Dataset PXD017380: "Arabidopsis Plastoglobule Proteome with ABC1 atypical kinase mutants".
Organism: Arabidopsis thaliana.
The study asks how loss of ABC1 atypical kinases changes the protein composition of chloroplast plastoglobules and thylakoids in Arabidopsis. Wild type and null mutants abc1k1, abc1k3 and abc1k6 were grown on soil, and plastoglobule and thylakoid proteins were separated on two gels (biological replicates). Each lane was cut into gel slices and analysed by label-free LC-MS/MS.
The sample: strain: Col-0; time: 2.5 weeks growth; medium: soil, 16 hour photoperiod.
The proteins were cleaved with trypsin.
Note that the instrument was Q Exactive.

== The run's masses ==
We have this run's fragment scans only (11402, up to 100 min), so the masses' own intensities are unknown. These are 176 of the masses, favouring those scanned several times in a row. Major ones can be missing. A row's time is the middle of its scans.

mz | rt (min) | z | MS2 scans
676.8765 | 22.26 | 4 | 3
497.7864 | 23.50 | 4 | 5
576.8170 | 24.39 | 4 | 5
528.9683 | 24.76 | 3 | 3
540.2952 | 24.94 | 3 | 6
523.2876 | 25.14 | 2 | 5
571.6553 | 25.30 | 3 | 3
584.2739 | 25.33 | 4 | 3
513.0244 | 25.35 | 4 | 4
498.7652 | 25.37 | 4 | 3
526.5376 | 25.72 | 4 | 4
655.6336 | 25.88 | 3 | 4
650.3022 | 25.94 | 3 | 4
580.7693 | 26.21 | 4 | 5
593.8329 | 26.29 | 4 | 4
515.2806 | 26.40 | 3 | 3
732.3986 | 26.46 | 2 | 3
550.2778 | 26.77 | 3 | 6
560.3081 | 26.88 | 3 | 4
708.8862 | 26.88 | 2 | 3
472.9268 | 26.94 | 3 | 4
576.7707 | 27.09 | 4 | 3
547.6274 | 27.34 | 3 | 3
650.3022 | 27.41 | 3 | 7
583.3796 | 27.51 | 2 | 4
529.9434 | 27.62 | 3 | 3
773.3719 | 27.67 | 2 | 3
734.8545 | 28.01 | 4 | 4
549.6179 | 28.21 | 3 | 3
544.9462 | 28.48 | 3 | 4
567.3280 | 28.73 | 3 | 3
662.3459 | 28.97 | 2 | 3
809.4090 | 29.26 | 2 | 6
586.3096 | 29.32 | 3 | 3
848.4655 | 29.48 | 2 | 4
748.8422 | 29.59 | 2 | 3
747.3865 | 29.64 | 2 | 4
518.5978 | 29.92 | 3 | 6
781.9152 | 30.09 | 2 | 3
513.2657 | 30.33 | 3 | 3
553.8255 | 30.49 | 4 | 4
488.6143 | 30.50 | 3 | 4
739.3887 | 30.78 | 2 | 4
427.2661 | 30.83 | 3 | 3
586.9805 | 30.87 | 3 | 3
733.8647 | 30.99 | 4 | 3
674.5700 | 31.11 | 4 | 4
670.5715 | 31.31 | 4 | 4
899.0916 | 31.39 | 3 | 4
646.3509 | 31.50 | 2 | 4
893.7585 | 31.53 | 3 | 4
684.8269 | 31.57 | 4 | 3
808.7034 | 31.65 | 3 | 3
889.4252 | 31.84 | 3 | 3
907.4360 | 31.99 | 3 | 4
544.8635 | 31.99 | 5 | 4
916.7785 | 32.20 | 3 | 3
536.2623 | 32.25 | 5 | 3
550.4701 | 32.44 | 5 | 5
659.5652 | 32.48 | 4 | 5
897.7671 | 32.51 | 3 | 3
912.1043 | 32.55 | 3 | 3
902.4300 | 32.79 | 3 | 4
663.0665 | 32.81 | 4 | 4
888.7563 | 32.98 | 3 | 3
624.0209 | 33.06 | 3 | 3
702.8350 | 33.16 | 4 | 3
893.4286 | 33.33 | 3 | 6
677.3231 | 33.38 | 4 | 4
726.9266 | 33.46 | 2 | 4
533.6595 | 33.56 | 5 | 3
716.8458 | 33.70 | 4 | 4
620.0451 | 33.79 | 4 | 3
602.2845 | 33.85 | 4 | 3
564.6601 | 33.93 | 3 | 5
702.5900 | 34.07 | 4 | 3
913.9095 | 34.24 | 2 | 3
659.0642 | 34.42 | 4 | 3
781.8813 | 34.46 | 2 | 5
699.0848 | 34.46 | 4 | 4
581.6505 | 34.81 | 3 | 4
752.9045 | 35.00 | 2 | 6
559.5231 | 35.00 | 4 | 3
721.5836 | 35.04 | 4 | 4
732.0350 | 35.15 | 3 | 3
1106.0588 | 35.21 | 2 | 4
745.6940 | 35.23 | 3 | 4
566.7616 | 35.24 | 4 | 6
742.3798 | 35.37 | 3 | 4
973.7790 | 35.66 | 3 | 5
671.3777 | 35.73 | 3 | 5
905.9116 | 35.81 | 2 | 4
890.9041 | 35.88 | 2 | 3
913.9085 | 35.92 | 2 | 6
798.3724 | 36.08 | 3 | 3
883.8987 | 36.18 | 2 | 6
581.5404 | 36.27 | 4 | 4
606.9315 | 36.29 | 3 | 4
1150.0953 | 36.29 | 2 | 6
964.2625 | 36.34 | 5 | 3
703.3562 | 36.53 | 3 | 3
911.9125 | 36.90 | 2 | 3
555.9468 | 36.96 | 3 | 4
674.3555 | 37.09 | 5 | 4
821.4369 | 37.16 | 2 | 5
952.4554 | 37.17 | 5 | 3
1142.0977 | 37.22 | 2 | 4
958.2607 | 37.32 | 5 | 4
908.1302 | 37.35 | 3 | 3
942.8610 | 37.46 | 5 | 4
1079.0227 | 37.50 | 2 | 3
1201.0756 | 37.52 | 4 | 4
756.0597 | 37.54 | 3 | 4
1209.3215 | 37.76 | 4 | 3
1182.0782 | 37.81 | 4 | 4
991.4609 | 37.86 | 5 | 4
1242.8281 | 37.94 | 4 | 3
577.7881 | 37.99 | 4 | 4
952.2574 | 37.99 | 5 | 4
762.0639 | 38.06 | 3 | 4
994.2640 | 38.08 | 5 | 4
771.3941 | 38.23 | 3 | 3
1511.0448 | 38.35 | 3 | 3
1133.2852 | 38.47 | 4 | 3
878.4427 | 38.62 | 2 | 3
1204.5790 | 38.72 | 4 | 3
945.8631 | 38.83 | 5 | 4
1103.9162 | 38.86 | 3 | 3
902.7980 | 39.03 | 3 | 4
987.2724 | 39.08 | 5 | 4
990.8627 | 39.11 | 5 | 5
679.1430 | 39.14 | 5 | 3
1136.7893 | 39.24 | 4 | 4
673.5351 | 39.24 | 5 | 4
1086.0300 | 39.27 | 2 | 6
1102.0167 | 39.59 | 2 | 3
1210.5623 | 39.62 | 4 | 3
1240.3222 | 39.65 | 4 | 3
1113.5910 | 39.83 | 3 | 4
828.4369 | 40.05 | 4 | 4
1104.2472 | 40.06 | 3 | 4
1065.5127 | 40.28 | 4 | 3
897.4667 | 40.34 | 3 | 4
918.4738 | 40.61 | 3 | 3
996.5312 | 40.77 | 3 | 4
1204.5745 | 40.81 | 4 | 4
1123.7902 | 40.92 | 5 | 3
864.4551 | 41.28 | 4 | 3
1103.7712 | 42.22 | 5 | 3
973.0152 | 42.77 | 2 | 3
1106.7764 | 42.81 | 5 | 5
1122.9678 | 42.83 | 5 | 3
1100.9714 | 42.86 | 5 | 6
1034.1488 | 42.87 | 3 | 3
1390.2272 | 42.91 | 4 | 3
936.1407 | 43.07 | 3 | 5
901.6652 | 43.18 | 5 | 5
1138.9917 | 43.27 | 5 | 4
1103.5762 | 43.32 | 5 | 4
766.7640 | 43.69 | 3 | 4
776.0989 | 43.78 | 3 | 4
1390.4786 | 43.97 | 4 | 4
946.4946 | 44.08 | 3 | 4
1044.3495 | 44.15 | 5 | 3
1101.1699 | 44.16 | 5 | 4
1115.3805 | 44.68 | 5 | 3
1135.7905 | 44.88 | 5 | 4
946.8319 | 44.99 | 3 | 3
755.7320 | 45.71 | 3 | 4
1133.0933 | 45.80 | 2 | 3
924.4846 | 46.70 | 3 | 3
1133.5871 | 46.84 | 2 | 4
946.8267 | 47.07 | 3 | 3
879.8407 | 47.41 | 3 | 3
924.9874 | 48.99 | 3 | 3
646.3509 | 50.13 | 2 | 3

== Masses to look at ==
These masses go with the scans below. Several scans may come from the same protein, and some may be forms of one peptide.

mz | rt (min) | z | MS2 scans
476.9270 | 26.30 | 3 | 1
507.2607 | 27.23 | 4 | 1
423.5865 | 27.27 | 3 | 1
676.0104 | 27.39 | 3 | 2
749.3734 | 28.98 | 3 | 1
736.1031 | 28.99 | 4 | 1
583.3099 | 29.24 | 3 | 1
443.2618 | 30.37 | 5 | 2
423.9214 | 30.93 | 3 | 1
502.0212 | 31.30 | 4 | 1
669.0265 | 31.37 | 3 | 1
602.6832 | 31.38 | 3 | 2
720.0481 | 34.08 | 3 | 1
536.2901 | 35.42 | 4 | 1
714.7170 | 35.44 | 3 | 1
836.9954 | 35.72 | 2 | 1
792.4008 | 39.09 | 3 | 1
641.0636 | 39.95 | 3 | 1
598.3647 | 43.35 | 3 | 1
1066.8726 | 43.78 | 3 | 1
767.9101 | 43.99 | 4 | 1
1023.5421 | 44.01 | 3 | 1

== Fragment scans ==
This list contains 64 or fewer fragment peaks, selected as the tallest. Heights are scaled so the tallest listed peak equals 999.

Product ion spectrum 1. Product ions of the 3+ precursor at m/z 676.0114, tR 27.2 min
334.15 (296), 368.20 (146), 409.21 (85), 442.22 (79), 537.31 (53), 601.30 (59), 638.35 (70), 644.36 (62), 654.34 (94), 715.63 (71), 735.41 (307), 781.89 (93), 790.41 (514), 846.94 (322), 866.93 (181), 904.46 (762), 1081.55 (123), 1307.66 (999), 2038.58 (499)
Interpretation: AFDLGSKPEGTSTPTKDFK, probability 0.99
From: Uncharacterized protein At5g02240 (At5g02240, Q94EG6)
Explained peaks: y3 409.21 | y4 537.31 | y5 638.35 | y6 735.41 | y6(2+) 368.20 | y10 1081.55 | y12 1307.66 | y12(2+) 654.34 | y15(2+) 790.41 | y16(2+) 846.94 | y17(2+) 904.46 | b3 334.15 | b17(2+) 866.93 | y15-NH3(2+) 781.89

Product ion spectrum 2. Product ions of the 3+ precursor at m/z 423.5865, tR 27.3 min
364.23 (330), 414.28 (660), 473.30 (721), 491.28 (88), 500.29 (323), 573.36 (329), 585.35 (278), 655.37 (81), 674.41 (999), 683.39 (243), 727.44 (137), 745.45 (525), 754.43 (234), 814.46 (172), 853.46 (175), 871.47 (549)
Interpretation: VGLKGPMATPIGK, probability 0.99
From: Isocitrate dehydrogenase [NAD] catalytic subunit 5, mitochondrial (IDH5, Q945K7) (or a close relative)
Explained peaks: y4 414.28 | y8 814.46 | y9 871.47 | y10(2+) 500.29 | y12(2+) 585.35 | b7 683.39 | b8 754.43 | y9-H2O 853.46 | y10-H2O(2+) 491.28

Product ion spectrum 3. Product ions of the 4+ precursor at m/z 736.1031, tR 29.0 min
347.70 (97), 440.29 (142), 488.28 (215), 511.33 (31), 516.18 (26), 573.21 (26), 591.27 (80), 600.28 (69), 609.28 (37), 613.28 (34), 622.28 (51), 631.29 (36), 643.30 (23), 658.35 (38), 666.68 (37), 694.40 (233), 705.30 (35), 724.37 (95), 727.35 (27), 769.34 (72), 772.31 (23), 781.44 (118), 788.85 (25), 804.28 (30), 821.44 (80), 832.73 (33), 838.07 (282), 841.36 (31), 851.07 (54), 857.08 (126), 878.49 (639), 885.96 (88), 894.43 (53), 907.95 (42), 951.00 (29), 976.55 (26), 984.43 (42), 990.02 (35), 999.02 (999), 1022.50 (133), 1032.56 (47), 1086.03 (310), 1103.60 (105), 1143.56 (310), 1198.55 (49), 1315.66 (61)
Interpretation: VDASGPEDC(+71.04)PEEGRLPDAGPPSPATHLR, probability 0.90
From: L-ascorbate peroxidase S, chloroplastic/mitochondrial (APXS, Q42592)
Explained peaks: y6 694.40 | y6(2+) 347.70 | y7 781.44 | y8 878.49 | y9(2+) 488.28 | y10 1032.56 | y11 1103.60 | y13 1315.66 | y13(2+) 658.35 | y16(2+) 821.44 | y17(2+) 885.96 | y19(2+) 999.02 | y20(2+) 1086.03 | y20(3+) 724.37 | y21(2+) 1143.56 | y23(3+) 838.07 | y24(3+) 857.08 | y19-H2O(2+) 990.02

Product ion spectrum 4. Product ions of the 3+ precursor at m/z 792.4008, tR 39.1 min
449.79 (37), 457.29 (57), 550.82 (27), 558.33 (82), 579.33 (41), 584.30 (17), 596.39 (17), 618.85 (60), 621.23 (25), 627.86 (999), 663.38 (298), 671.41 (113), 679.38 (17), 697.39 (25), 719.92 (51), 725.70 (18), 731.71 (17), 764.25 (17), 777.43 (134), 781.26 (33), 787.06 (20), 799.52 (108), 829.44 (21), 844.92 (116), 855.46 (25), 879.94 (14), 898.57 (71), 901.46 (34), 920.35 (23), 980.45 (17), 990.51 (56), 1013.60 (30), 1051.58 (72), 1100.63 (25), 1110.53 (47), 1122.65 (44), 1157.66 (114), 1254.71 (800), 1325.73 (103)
Interpretation: unidentified

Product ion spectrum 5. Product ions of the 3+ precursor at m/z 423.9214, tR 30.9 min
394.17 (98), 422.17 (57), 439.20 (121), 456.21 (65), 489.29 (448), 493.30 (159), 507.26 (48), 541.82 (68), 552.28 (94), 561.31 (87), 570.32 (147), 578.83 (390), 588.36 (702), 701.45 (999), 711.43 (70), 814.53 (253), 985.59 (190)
Interpretation: LGNGNILVWKR, probability 0.99
From: Uncharacterized protein At5g02240 (At5g02240, Q94EG6)
Explained peaks: y3 489.29 | y4 588.36 | y5 701.45 | y6 814.53 | y8 985.59 | y8(2+) 493.30 | y10(2+) 578.83 | y9-NH3(2+) 541.82 | y10-NH3(2+) 570.32 | b5-NH3 439.20 | b6-NH3 552.28

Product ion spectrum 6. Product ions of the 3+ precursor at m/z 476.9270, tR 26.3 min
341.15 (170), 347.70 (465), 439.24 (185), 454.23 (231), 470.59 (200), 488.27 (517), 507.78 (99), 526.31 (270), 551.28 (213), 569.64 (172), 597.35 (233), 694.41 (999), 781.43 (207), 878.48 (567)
Compared with scan 3, this peptide measures about 1512.62 Da lighter. Shared peaks include that scan's y6, y6(2+), y7, y8 and y9(2+).
Interpretation: LPDAGPPSPATHLR, probability 0.90
From: L-ascorbate peroxidase S, chloroplastic/mitochondrial (APXS, Q42592)
Explained peaks: y4 526.31 | y5 597.35 | y6 694.41 | y6(2+) 347.70 | y7 781.43 | y8 878.48 | y9(2+) 488.27 | b5 454.23 | b6 551.28 | y10-H2O(2+) 507.78

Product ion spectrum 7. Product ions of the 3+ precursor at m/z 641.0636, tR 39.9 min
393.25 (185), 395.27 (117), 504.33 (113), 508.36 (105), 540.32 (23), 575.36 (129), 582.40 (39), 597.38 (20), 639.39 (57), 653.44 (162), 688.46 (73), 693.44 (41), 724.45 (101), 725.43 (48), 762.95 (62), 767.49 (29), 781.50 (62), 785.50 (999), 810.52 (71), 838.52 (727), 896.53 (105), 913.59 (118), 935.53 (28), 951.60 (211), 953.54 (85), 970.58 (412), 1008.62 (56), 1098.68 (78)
Interpretation: KVAILGAAGGIGQPLALLMK, probability 0.99
From: Malate dehydrogenase 1, mitochondrial (At1g53240, Q9ZP06)
Explained peaks: y4 504.33 | y5 575.36 | y6 688.46 | y7 785.50 | y7(2+) 393.25 | y9 970.58 | b6 582.40 | b7 653.44 | b9 781.50 | b10 838.52 | b11 951.60 | b12 1008.62 | y8-NH3 896.53 | y9-NH3 953.54 | b4-NH3 395.27 | b5-NH3 508.36 | a10 810.52 | int. PLALLM 639.39

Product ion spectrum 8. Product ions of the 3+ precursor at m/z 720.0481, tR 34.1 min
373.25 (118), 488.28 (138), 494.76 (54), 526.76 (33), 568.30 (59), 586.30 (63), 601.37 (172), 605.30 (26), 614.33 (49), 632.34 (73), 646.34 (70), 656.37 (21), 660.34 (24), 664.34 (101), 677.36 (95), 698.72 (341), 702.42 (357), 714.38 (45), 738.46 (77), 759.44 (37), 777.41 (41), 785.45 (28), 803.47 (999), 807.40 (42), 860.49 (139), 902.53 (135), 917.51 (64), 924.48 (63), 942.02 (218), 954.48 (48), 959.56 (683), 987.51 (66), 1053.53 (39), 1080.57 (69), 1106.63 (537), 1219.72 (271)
Interpretation: AGM(+15.99)YDEKKLFGVTTLDVVR, probability 0.99
From: Malate dehydrogenase 1, mitochondrial (At1g53240, Q9ZP06)
Explained peaks: y4 488.28 | y5 601.37 | y6 702.42 | y7 803.47 | y8 902.53 | y9 959.56 | y10 1106.63 | y11 1219.72 | y13(2+) 738.46 | y15(2+) 860.49 | y16(2+) 942.02 | b9(2+) 526.76 | y7-H2O 785.45 | prec-CH4SO(3+) 698.72 | prec-NH3(3+) 714.38

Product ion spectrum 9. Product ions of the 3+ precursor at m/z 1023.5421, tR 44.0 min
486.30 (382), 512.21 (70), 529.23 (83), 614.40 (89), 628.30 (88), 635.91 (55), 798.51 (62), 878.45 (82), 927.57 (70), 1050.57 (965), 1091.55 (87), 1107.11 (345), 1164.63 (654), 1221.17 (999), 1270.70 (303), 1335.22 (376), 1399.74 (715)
Interpretation: NGVEEVLDLGPLSDFEKEGLEALKPELK, probability 0.90
From: Malate dehydrogenase 1, mitochondrial (At1g53240, Q9ZP06)
Explained peaks: y4 486.30 | y5 614.40 | y7 798.51 | y8 927.57 | y19(2+) 1050.57 | y20(2+) 1107.11 | y21(2+) 1164.63 | y22(2+) 1221.17 | y23(2+) 1270.70 | y24(2+) 1335.22 | y25(2+) 1399.74 | b5 529.23 | b6 628.30 | b5-NH3 512.21

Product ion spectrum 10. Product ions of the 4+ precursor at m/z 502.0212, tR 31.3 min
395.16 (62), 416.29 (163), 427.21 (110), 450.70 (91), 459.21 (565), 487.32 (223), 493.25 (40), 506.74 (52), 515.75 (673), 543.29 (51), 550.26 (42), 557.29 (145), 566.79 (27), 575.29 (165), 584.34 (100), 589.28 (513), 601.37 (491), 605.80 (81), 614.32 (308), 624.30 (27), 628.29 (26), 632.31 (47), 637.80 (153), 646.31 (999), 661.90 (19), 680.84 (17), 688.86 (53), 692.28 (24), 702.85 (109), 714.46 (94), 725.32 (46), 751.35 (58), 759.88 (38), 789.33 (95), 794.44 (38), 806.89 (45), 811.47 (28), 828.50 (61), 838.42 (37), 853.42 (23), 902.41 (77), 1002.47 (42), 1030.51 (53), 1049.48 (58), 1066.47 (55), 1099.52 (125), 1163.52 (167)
Interpretation: KPGM(+15.99)TRDDLFNINAGIVK, probability 0.90
From: Malate dehydrogenase 1, mitochondrial (At1g53240, Q9ZP06) (or a close relative)
Explained peaks: y4 416.29 | y5 487.32 | y6 601.37 | y7 714.46 | y8 828.50 | b8(2+) 459.21 | b9 1030.51 | b9(2+) 515.75 | b10(2+) 589.28 | b11(2+) 646.31 | b12(2+) 702.85 | b13(2+) 759.88 | y6-NH3 584.34 | y8-NH3 811.47 | y15-NH3(2+) 853.42 | b8-NH3(2+) 450.70 | b9-H2O(2+) 506.74 | b11-NH3(2+) 637.80 | b13-NH3(2+) 751.35

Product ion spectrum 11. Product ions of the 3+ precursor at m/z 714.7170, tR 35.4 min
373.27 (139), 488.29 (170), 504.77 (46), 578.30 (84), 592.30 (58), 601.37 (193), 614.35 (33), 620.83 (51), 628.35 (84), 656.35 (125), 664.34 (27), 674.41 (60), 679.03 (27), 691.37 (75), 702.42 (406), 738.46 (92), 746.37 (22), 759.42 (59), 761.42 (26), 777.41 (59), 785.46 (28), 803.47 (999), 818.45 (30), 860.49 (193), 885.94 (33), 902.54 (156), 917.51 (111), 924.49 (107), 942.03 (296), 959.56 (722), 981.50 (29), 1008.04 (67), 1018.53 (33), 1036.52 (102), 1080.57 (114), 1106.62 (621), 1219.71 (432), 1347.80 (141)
Compared with scan 8, the neutral mass is about 15.99 Da lighter. Recurring here: that scan's y7, y8, y9, y10, y11, y13(2+), y15(2+) and y16(2+).
Interpretation: AGMYDEKKLFGVTTLDVVR, probability 0.99
From: Malate dehydrogenase 1, mitochondrial (At1g53240, Q9ZP06)
Explained peaks: y4 488.29 | y5 601.37 | y6 702.42 | y7 803.47 | y8 902.54 | y9 959.56 | y10 1106.62 | y11 1219.71 | y12 1347.80 | y12(2+) 674.41 | y13(2+) 738.46 | y15(2+) 860.49 | y16(2+) 942.03 | y16(3+) 628.35 | b9 1036.52 | b10(2+) 592.30 | y7-H2O 785.46

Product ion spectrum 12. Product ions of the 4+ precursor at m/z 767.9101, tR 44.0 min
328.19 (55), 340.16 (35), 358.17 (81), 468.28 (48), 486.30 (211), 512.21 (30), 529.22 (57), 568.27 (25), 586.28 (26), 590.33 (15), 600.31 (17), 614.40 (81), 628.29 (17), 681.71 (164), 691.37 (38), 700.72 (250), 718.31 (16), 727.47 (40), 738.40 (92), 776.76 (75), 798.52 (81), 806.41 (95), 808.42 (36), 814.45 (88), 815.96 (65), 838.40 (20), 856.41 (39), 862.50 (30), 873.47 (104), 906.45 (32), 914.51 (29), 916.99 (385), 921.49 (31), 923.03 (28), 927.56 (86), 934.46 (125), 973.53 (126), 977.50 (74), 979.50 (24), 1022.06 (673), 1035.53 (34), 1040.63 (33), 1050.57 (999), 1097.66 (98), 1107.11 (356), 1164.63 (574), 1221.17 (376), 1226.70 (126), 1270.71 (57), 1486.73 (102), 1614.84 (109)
Same neutral mass as scan 9, at another charge and at about the same time. Recurring here: scan 9's y4, y7, y8, y19(2+), y20(2+), y21(2+), y22(2+) and y23(2+).
Interpretation: NGVEEVLDLGPLSDFEKEGLEALKPELK, probability 0.99
From: Malate dehydrogenase 1, mitochondrial (At1g53240, Q9ZP06)
Explained peaks: y4 486.30 | y6 727.47 | y7 798.52 | y8 927.56 | y9 1040.63 | y10 1097.66 | y11 1226.70 | y14(2+) 815.96 | y15(2+) 873.47 | y16(2+) 916.99 | y17(2+) 973.53 | y18(2+) 1022.06 | y18(3+) 681.71 | y19(2+) 1050.57 | y19(3+) 700.72 | y20(2+) 1107.11 | y20(3+) 738.40 | y21(2+) 1164.63 | y21(3+) 776.76 | y22(2+) 1221.17 | y22(3+) 814.45 | y23(2+) 1270.71 | b5 529.22 | b6 628.29 | b8 856.41 | y4-H2O 468.28 | b5-NH3 512.21 | b8-H2O 838.40 | int. VLD 328.19

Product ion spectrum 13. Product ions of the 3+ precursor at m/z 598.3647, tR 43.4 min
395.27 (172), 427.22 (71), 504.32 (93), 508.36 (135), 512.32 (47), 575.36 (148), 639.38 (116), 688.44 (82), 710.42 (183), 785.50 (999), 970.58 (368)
Relative to scan 7, the neutral mass is about 128.10 Da lighter. Recurring here: that scan's y5, y6, y7 and y9. Shifted by that mass: that scan's b10 to 710.42 (b9 here).
Interpretation: VAILGAAGGIGQPLALLMK, probability 0.90
From: Malate dehydrogenase 1, mitochondrial (At1g53240, Q9ZP06)
Explained peaks: y5 575.36 | y6 688.44 | y7 785.50 | y9 970.58 | b9 710.42 | int. PLAL 395.27

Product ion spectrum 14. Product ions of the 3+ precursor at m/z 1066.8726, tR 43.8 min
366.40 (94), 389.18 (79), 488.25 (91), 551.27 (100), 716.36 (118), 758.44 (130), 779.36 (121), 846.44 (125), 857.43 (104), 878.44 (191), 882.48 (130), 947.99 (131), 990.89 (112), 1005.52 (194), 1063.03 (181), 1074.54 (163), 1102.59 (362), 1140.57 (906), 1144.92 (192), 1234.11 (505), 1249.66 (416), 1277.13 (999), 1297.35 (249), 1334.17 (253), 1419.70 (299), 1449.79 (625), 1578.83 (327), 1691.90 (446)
Interpretation: VYVGNLSWGVDDMALESLFSEQGKVVEAR, probability 0.90
From: RNA-binding protein CP29B, chloroplastic (CP29B, Q9ZUU4)
Explained peaks: y7 758.44 | y10 1102.59 | y11 1249.66 | y13 1449.79 | y14 1578.83 | y15 1691.90 | y15(2+) 846.44 | y21(2+) 1140.57 | y23(2+) 1277.13 | b7-NH3 716.36

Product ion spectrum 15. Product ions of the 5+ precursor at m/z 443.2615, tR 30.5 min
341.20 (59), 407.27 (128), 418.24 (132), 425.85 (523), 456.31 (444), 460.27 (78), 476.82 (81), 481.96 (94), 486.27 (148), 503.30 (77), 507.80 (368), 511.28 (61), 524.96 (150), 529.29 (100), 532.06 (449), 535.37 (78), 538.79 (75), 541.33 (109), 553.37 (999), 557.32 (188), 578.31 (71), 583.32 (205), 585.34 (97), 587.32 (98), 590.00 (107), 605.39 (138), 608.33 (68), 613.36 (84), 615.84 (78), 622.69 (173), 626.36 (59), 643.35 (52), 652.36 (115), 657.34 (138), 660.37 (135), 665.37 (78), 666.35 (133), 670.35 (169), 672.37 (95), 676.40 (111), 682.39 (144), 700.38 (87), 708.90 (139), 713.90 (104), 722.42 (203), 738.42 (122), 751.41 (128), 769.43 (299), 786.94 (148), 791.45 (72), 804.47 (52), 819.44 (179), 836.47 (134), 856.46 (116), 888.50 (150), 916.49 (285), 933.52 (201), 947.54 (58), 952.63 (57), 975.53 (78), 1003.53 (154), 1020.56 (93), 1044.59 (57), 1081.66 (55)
Interpretation: SPSRIEVSFKEGTLKPPVIK, probability 0.90
From: Probable plastid-lipid-associated protein 3, chloroplastic (PAP3, O82291)
Explained peaks: y4 456.31 | y5 553.37 | y9 952.63 | y9(2+) 476.82 | y10 1081.66 | y10(2+) 541.33 | y11(2+) 605.39 | y13(3+) 481.96 | b6 670.35 | b7 769.43 | b8 856.46 | b9 1003.53 | b14(3+) 511.28 | b6-H2O 652.36 | b7-H2O 751.41 | b10-H2O(2+) 557.32 | a9 975.53 | int. PPVI 407.27 | int. SRIE 486.27 | int. PSRIE 583.32

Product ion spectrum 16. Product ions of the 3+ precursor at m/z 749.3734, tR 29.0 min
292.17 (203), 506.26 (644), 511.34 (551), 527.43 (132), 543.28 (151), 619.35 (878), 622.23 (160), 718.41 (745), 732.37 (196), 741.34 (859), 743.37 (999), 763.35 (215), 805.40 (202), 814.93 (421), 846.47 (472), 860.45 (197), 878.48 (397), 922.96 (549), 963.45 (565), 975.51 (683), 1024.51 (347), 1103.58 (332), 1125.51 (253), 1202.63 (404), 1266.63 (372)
Interpretation: QATTSEYKAYQEQVLSNSAK, probability 0.90
From: Serine hydroxymethyltransferase 1, mitochondrial (SHM1, Q9SZJ5)
Explained peaks: y5 506.26 | y6 619.35 | y7 718.41 | y8 846.47 | y9 975.51 | y10 1103.58 | y11 1266.63 | y14(2+) 814.93 | y16(2+) 922.96 | y10-H2O(2+) 543.28 | b9-NH3 963.45 | b10-H2O 1125.51 | b14-H2O(2+) 805.40 | prec-H2O(3+) 743.37 | int. YK 292.17

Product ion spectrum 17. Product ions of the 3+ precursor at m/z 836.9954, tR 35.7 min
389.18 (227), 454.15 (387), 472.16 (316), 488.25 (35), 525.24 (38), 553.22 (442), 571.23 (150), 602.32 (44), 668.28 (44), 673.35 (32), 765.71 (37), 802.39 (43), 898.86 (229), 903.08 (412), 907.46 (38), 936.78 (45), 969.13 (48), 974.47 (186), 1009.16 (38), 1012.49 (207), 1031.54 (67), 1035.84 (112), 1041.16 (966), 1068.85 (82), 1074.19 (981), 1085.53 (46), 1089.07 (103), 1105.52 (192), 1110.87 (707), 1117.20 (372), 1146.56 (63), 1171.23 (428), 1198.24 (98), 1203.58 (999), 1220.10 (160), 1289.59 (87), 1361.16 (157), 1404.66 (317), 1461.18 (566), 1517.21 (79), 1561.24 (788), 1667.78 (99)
Interpretation: unidentified

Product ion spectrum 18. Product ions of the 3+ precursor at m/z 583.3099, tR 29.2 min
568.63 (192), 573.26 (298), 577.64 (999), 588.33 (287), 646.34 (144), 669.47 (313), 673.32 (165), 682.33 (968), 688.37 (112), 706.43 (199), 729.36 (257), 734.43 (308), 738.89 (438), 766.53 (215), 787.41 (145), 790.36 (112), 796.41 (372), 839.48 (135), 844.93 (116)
Interpretation: RDTAEVGYSLRDLPR, probability 0.99
From: Peptidyl-prolyl cis-trans isomerase CYP28, chloroplastic (CYP28, O65220)
Explained peaks: y10(2+) 588.33 | y12(2+) 688.37 | y14(2+) 796.41 | b5 573.26 | b7 729.36 | b12(2+) 682.33 | b13(2+) 738.89 | b14(2+) 787.41 | y7-NH3 839.48 | b12-H2O(2+) 673.32 | prec-NH3(3+) 577.64

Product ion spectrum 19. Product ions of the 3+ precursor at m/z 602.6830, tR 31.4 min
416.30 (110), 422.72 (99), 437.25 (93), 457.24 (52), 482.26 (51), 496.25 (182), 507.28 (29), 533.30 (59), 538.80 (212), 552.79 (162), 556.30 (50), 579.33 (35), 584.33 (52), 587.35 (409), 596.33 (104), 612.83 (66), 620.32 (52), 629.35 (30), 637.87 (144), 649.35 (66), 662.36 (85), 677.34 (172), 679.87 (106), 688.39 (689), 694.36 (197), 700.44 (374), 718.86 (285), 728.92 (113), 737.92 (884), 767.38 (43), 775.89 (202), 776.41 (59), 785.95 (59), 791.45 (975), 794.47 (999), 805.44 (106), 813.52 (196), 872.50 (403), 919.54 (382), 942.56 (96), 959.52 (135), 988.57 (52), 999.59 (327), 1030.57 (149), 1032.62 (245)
Interpretation: AFLVTNQLKPYDKLR, probability 0.99
From: Zeta-carotene desaturase, chloroplastic/chromoplastic (ZDS1, Q38893)
Explained peaks: y3 416.30 | y6 791.45 | y7 919.54 | y8 1032.62 | y10(2+) 637.87 | y11(2+) 688.39 | y12(2+) 737.92 | y13(2+) 794.47 | y11-NH3(2+) 679.87 | y12-H2O(2+) 728.92 | y13-NH3(2+) 785.95 | int. TNQL 457.24

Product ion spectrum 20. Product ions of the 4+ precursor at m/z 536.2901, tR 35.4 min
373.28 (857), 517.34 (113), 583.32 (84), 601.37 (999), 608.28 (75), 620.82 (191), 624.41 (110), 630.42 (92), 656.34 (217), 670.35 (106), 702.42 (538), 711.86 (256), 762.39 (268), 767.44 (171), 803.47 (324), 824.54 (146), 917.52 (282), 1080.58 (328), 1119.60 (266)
The same neutral mass as scan 11, in a different charge state and at about the same time. Recurring here: scan 11's y5, y6 and y7.
Interpretation: AGMYDEKKLFGVTTLDVVR, probability 0.60
From: Malate dehydrogenase 1, mitochondrial (At1g53240, Q9ZP06), if the peptide is right
Explained peaks: y5 601.37 | y6 702.42 | y7 803.47 | b12(2+) 670.35 | b13-H2O(2+) 711.86 | b14-H2O(2+) 762.39

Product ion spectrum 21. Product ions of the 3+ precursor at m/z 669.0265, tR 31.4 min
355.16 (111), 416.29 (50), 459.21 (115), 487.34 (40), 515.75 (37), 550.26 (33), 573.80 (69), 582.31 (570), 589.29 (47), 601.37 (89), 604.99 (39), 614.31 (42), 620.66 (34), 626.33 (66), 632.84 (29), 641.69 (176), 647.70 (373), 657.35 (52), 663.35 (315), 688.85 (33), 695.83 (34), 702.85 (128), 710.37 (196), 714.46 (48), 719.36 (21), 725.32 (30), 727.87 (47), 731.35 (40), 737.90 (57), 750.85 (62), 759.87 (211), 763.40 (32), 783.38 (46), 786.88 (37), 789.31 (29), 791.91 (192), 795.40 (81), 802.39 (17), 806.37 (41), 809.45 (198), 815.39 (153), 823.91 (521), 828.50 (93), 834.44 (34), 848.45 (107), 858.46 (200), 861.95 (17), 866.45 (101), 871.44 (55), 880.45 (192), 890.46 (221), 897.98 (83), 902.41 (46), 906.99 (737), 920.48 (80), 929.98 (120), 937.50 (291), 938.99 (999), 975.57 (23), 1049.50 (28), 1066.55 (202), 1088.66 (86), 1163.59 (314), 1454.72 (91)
Same neutral mass as scan 10, at another charge and at about the same time. Shared peaks include that scan's b9(2+), b10(2+), b12(2+), b13(2+), y4, y6, y7 and y8.
Interpretation: KPGM(+15.99)TRDDLFNINAGIVK, probability 0.99
From: Malate dehydrogenase 1, mitochondrial (At1g53240, Q9ZP06) (or a close relative)
Explained peaks: y4 416.29 | y6 601.37 | y7 714.46 | y8 828.50 | y9 975.57 | y10 1088.66 | y13(2+) 737.90 | y15(2+) 861.95 | y16(2+) 890.46 | y17(2+) 938.99 | b7 802.39 | b8(2+) 459.21 | b9(2+) 515.75 | b10(2+) 589.29 | b12(2+) 702.85 | b13(2+) 759.87 | b14(2+) 795.40 | b15(2+) 823.91 | b16(2+) 880.45 | b17(2+) 929.98 | y16-CH4SO(2+) 858.46 | y17-CH4SO(2+) 906.99 | b14-NH3(2+) 786.88 | b15-NH3(2+) 815.39 | b16-H2O(2+) 871.44 | prec-CH4SO(3+) 647.70 | prec-NH3(3+) 663.35

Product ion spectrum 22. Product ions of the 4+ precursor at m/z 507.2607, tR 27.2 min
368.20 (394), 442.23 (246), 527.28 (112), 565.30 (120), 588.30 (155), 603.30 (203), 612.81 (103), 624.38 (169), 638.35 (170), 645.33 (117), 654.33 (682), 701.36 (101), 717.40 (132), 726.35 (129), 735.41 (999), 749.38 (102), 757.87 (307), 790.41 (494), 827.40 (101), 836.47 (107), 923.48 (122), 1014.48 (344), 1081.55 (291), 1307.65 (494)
Same neutral mass as scan 1, at another charge and at about the same time. Shared peaks include that scan's y5, y6, y6(2+), y10, y12, y12(2+) and y15(2+).
Interpretation: AFDLGSKPEGTSTPTKDFK, probability 0.90
From: Uncharacterized protein At5g02240 (At5g02240, Q94EG6)
Explained peaks: y5 638.35 | y6 735.41 | y6(2+) 368.20 | y8 923.48 | y10 1081.55 | y12 1307.65 | y12(2+) 654.33 | y15(2+) 790.41 | y17(3+) 603.30 | y6-H2O 717.40 | y12-H2O(2+) 645.33 | b7-H2O 701.36 | int. SKPE 442.23

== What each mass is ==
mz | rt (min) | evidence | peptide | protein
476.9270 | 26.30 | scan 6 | LPDAGPPSPATHLR | APXS
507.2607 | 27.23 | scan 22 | AFDLGSKPEGTSTPTKDFK | At5g02240
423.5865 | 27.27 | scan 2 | VGLKGPMATPIGK | IDH5 (or a close relative)
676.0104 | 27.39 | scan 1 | AFDLGSKPEGTSTPTKDFK | At5g02240
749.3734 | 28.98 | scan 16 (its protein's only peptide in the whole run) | QATTSEYKAYQEQVLSNSAK | SHM1 (rests on one peptide)
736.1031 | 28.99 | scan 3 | VDASGPEDC(+71.04)PEEGRLPDAGPPSPATHLR | APXS
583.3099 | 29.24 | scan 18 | RDTAEVGYSLRDLPR | CYP28
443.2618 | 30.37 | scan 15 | SPSRIEVSFKEGTLKPPVIK | PAP3
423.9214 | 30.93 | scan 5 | LGNGNILVWKR | At5g02240
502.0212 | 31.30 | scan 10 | KPGM(+15.99)TRDDLFNINAGIVK | At1g53240 (or a close relative)
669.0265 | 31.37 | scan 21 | KPGM(+15.99)TRDDLFNINAGIVK | At1g53240 (or a close relative)
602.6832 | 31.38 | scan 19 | AFLVTNQLKPYDKLR | ZDS1
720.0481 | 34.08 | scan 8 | AGM(+15.99)YDEKKLFGVTTLDVVR | At1g53240
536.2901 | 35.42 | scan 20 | AGMYDEKKLFGVTTLDVVR (uncertain) | At1g53240, if the peptide is right
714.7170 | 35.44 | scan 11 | AGMYDEKKLFGVTTLDVVR | At1g53240
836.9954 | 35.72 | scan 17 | unknown | -
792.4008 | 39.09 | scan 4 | unknown | -
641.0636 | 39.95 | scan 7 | KVAILGAAGGIGQPLALLMK | At1g53240
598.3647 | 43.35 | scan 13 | VAILGAAGGIGQPLALLMK | At1g53240
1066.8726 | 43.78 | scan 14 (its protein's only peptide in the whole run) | VYVGNLSWGVDDMALESLFSEQGKVVEAR | CP29B (rests on one peptide)
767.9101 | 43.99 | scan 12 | NGVEEVLDLGPLSDFEKEGLEALKPELK | At1g53240
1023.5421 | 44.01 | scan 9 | NGVEEVLDLGPLSDFEKEGLEALKPELK | At1g53240

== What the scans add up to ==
- Scans 1, 5 and 22: 2 peptides of Uncharacterized protein At5g02240 (At5g02240, Q94EG6). These scans cover residues 146-156 and 225-243 of its 253 residues.
- Scans 3 and 6: 2 peptides of L-ascorbate peroxidase S, chloroplastic/mitochondrial (APXS, Q42592). These scans cover residues 215-242 of its 372 residues.
- Scans 7, 8, 9, 10, 11, 12, 13 and 21: 5 peptides of Malate dehydrogenase 1, mitochondrial (At1g53240, Q9ZP06). These scans cover residues 31-50, 110-127, 163-181 and 302-329 of its 341 residues. 1 of the peptides could also come from a close relative. Scan 20 may belong here too.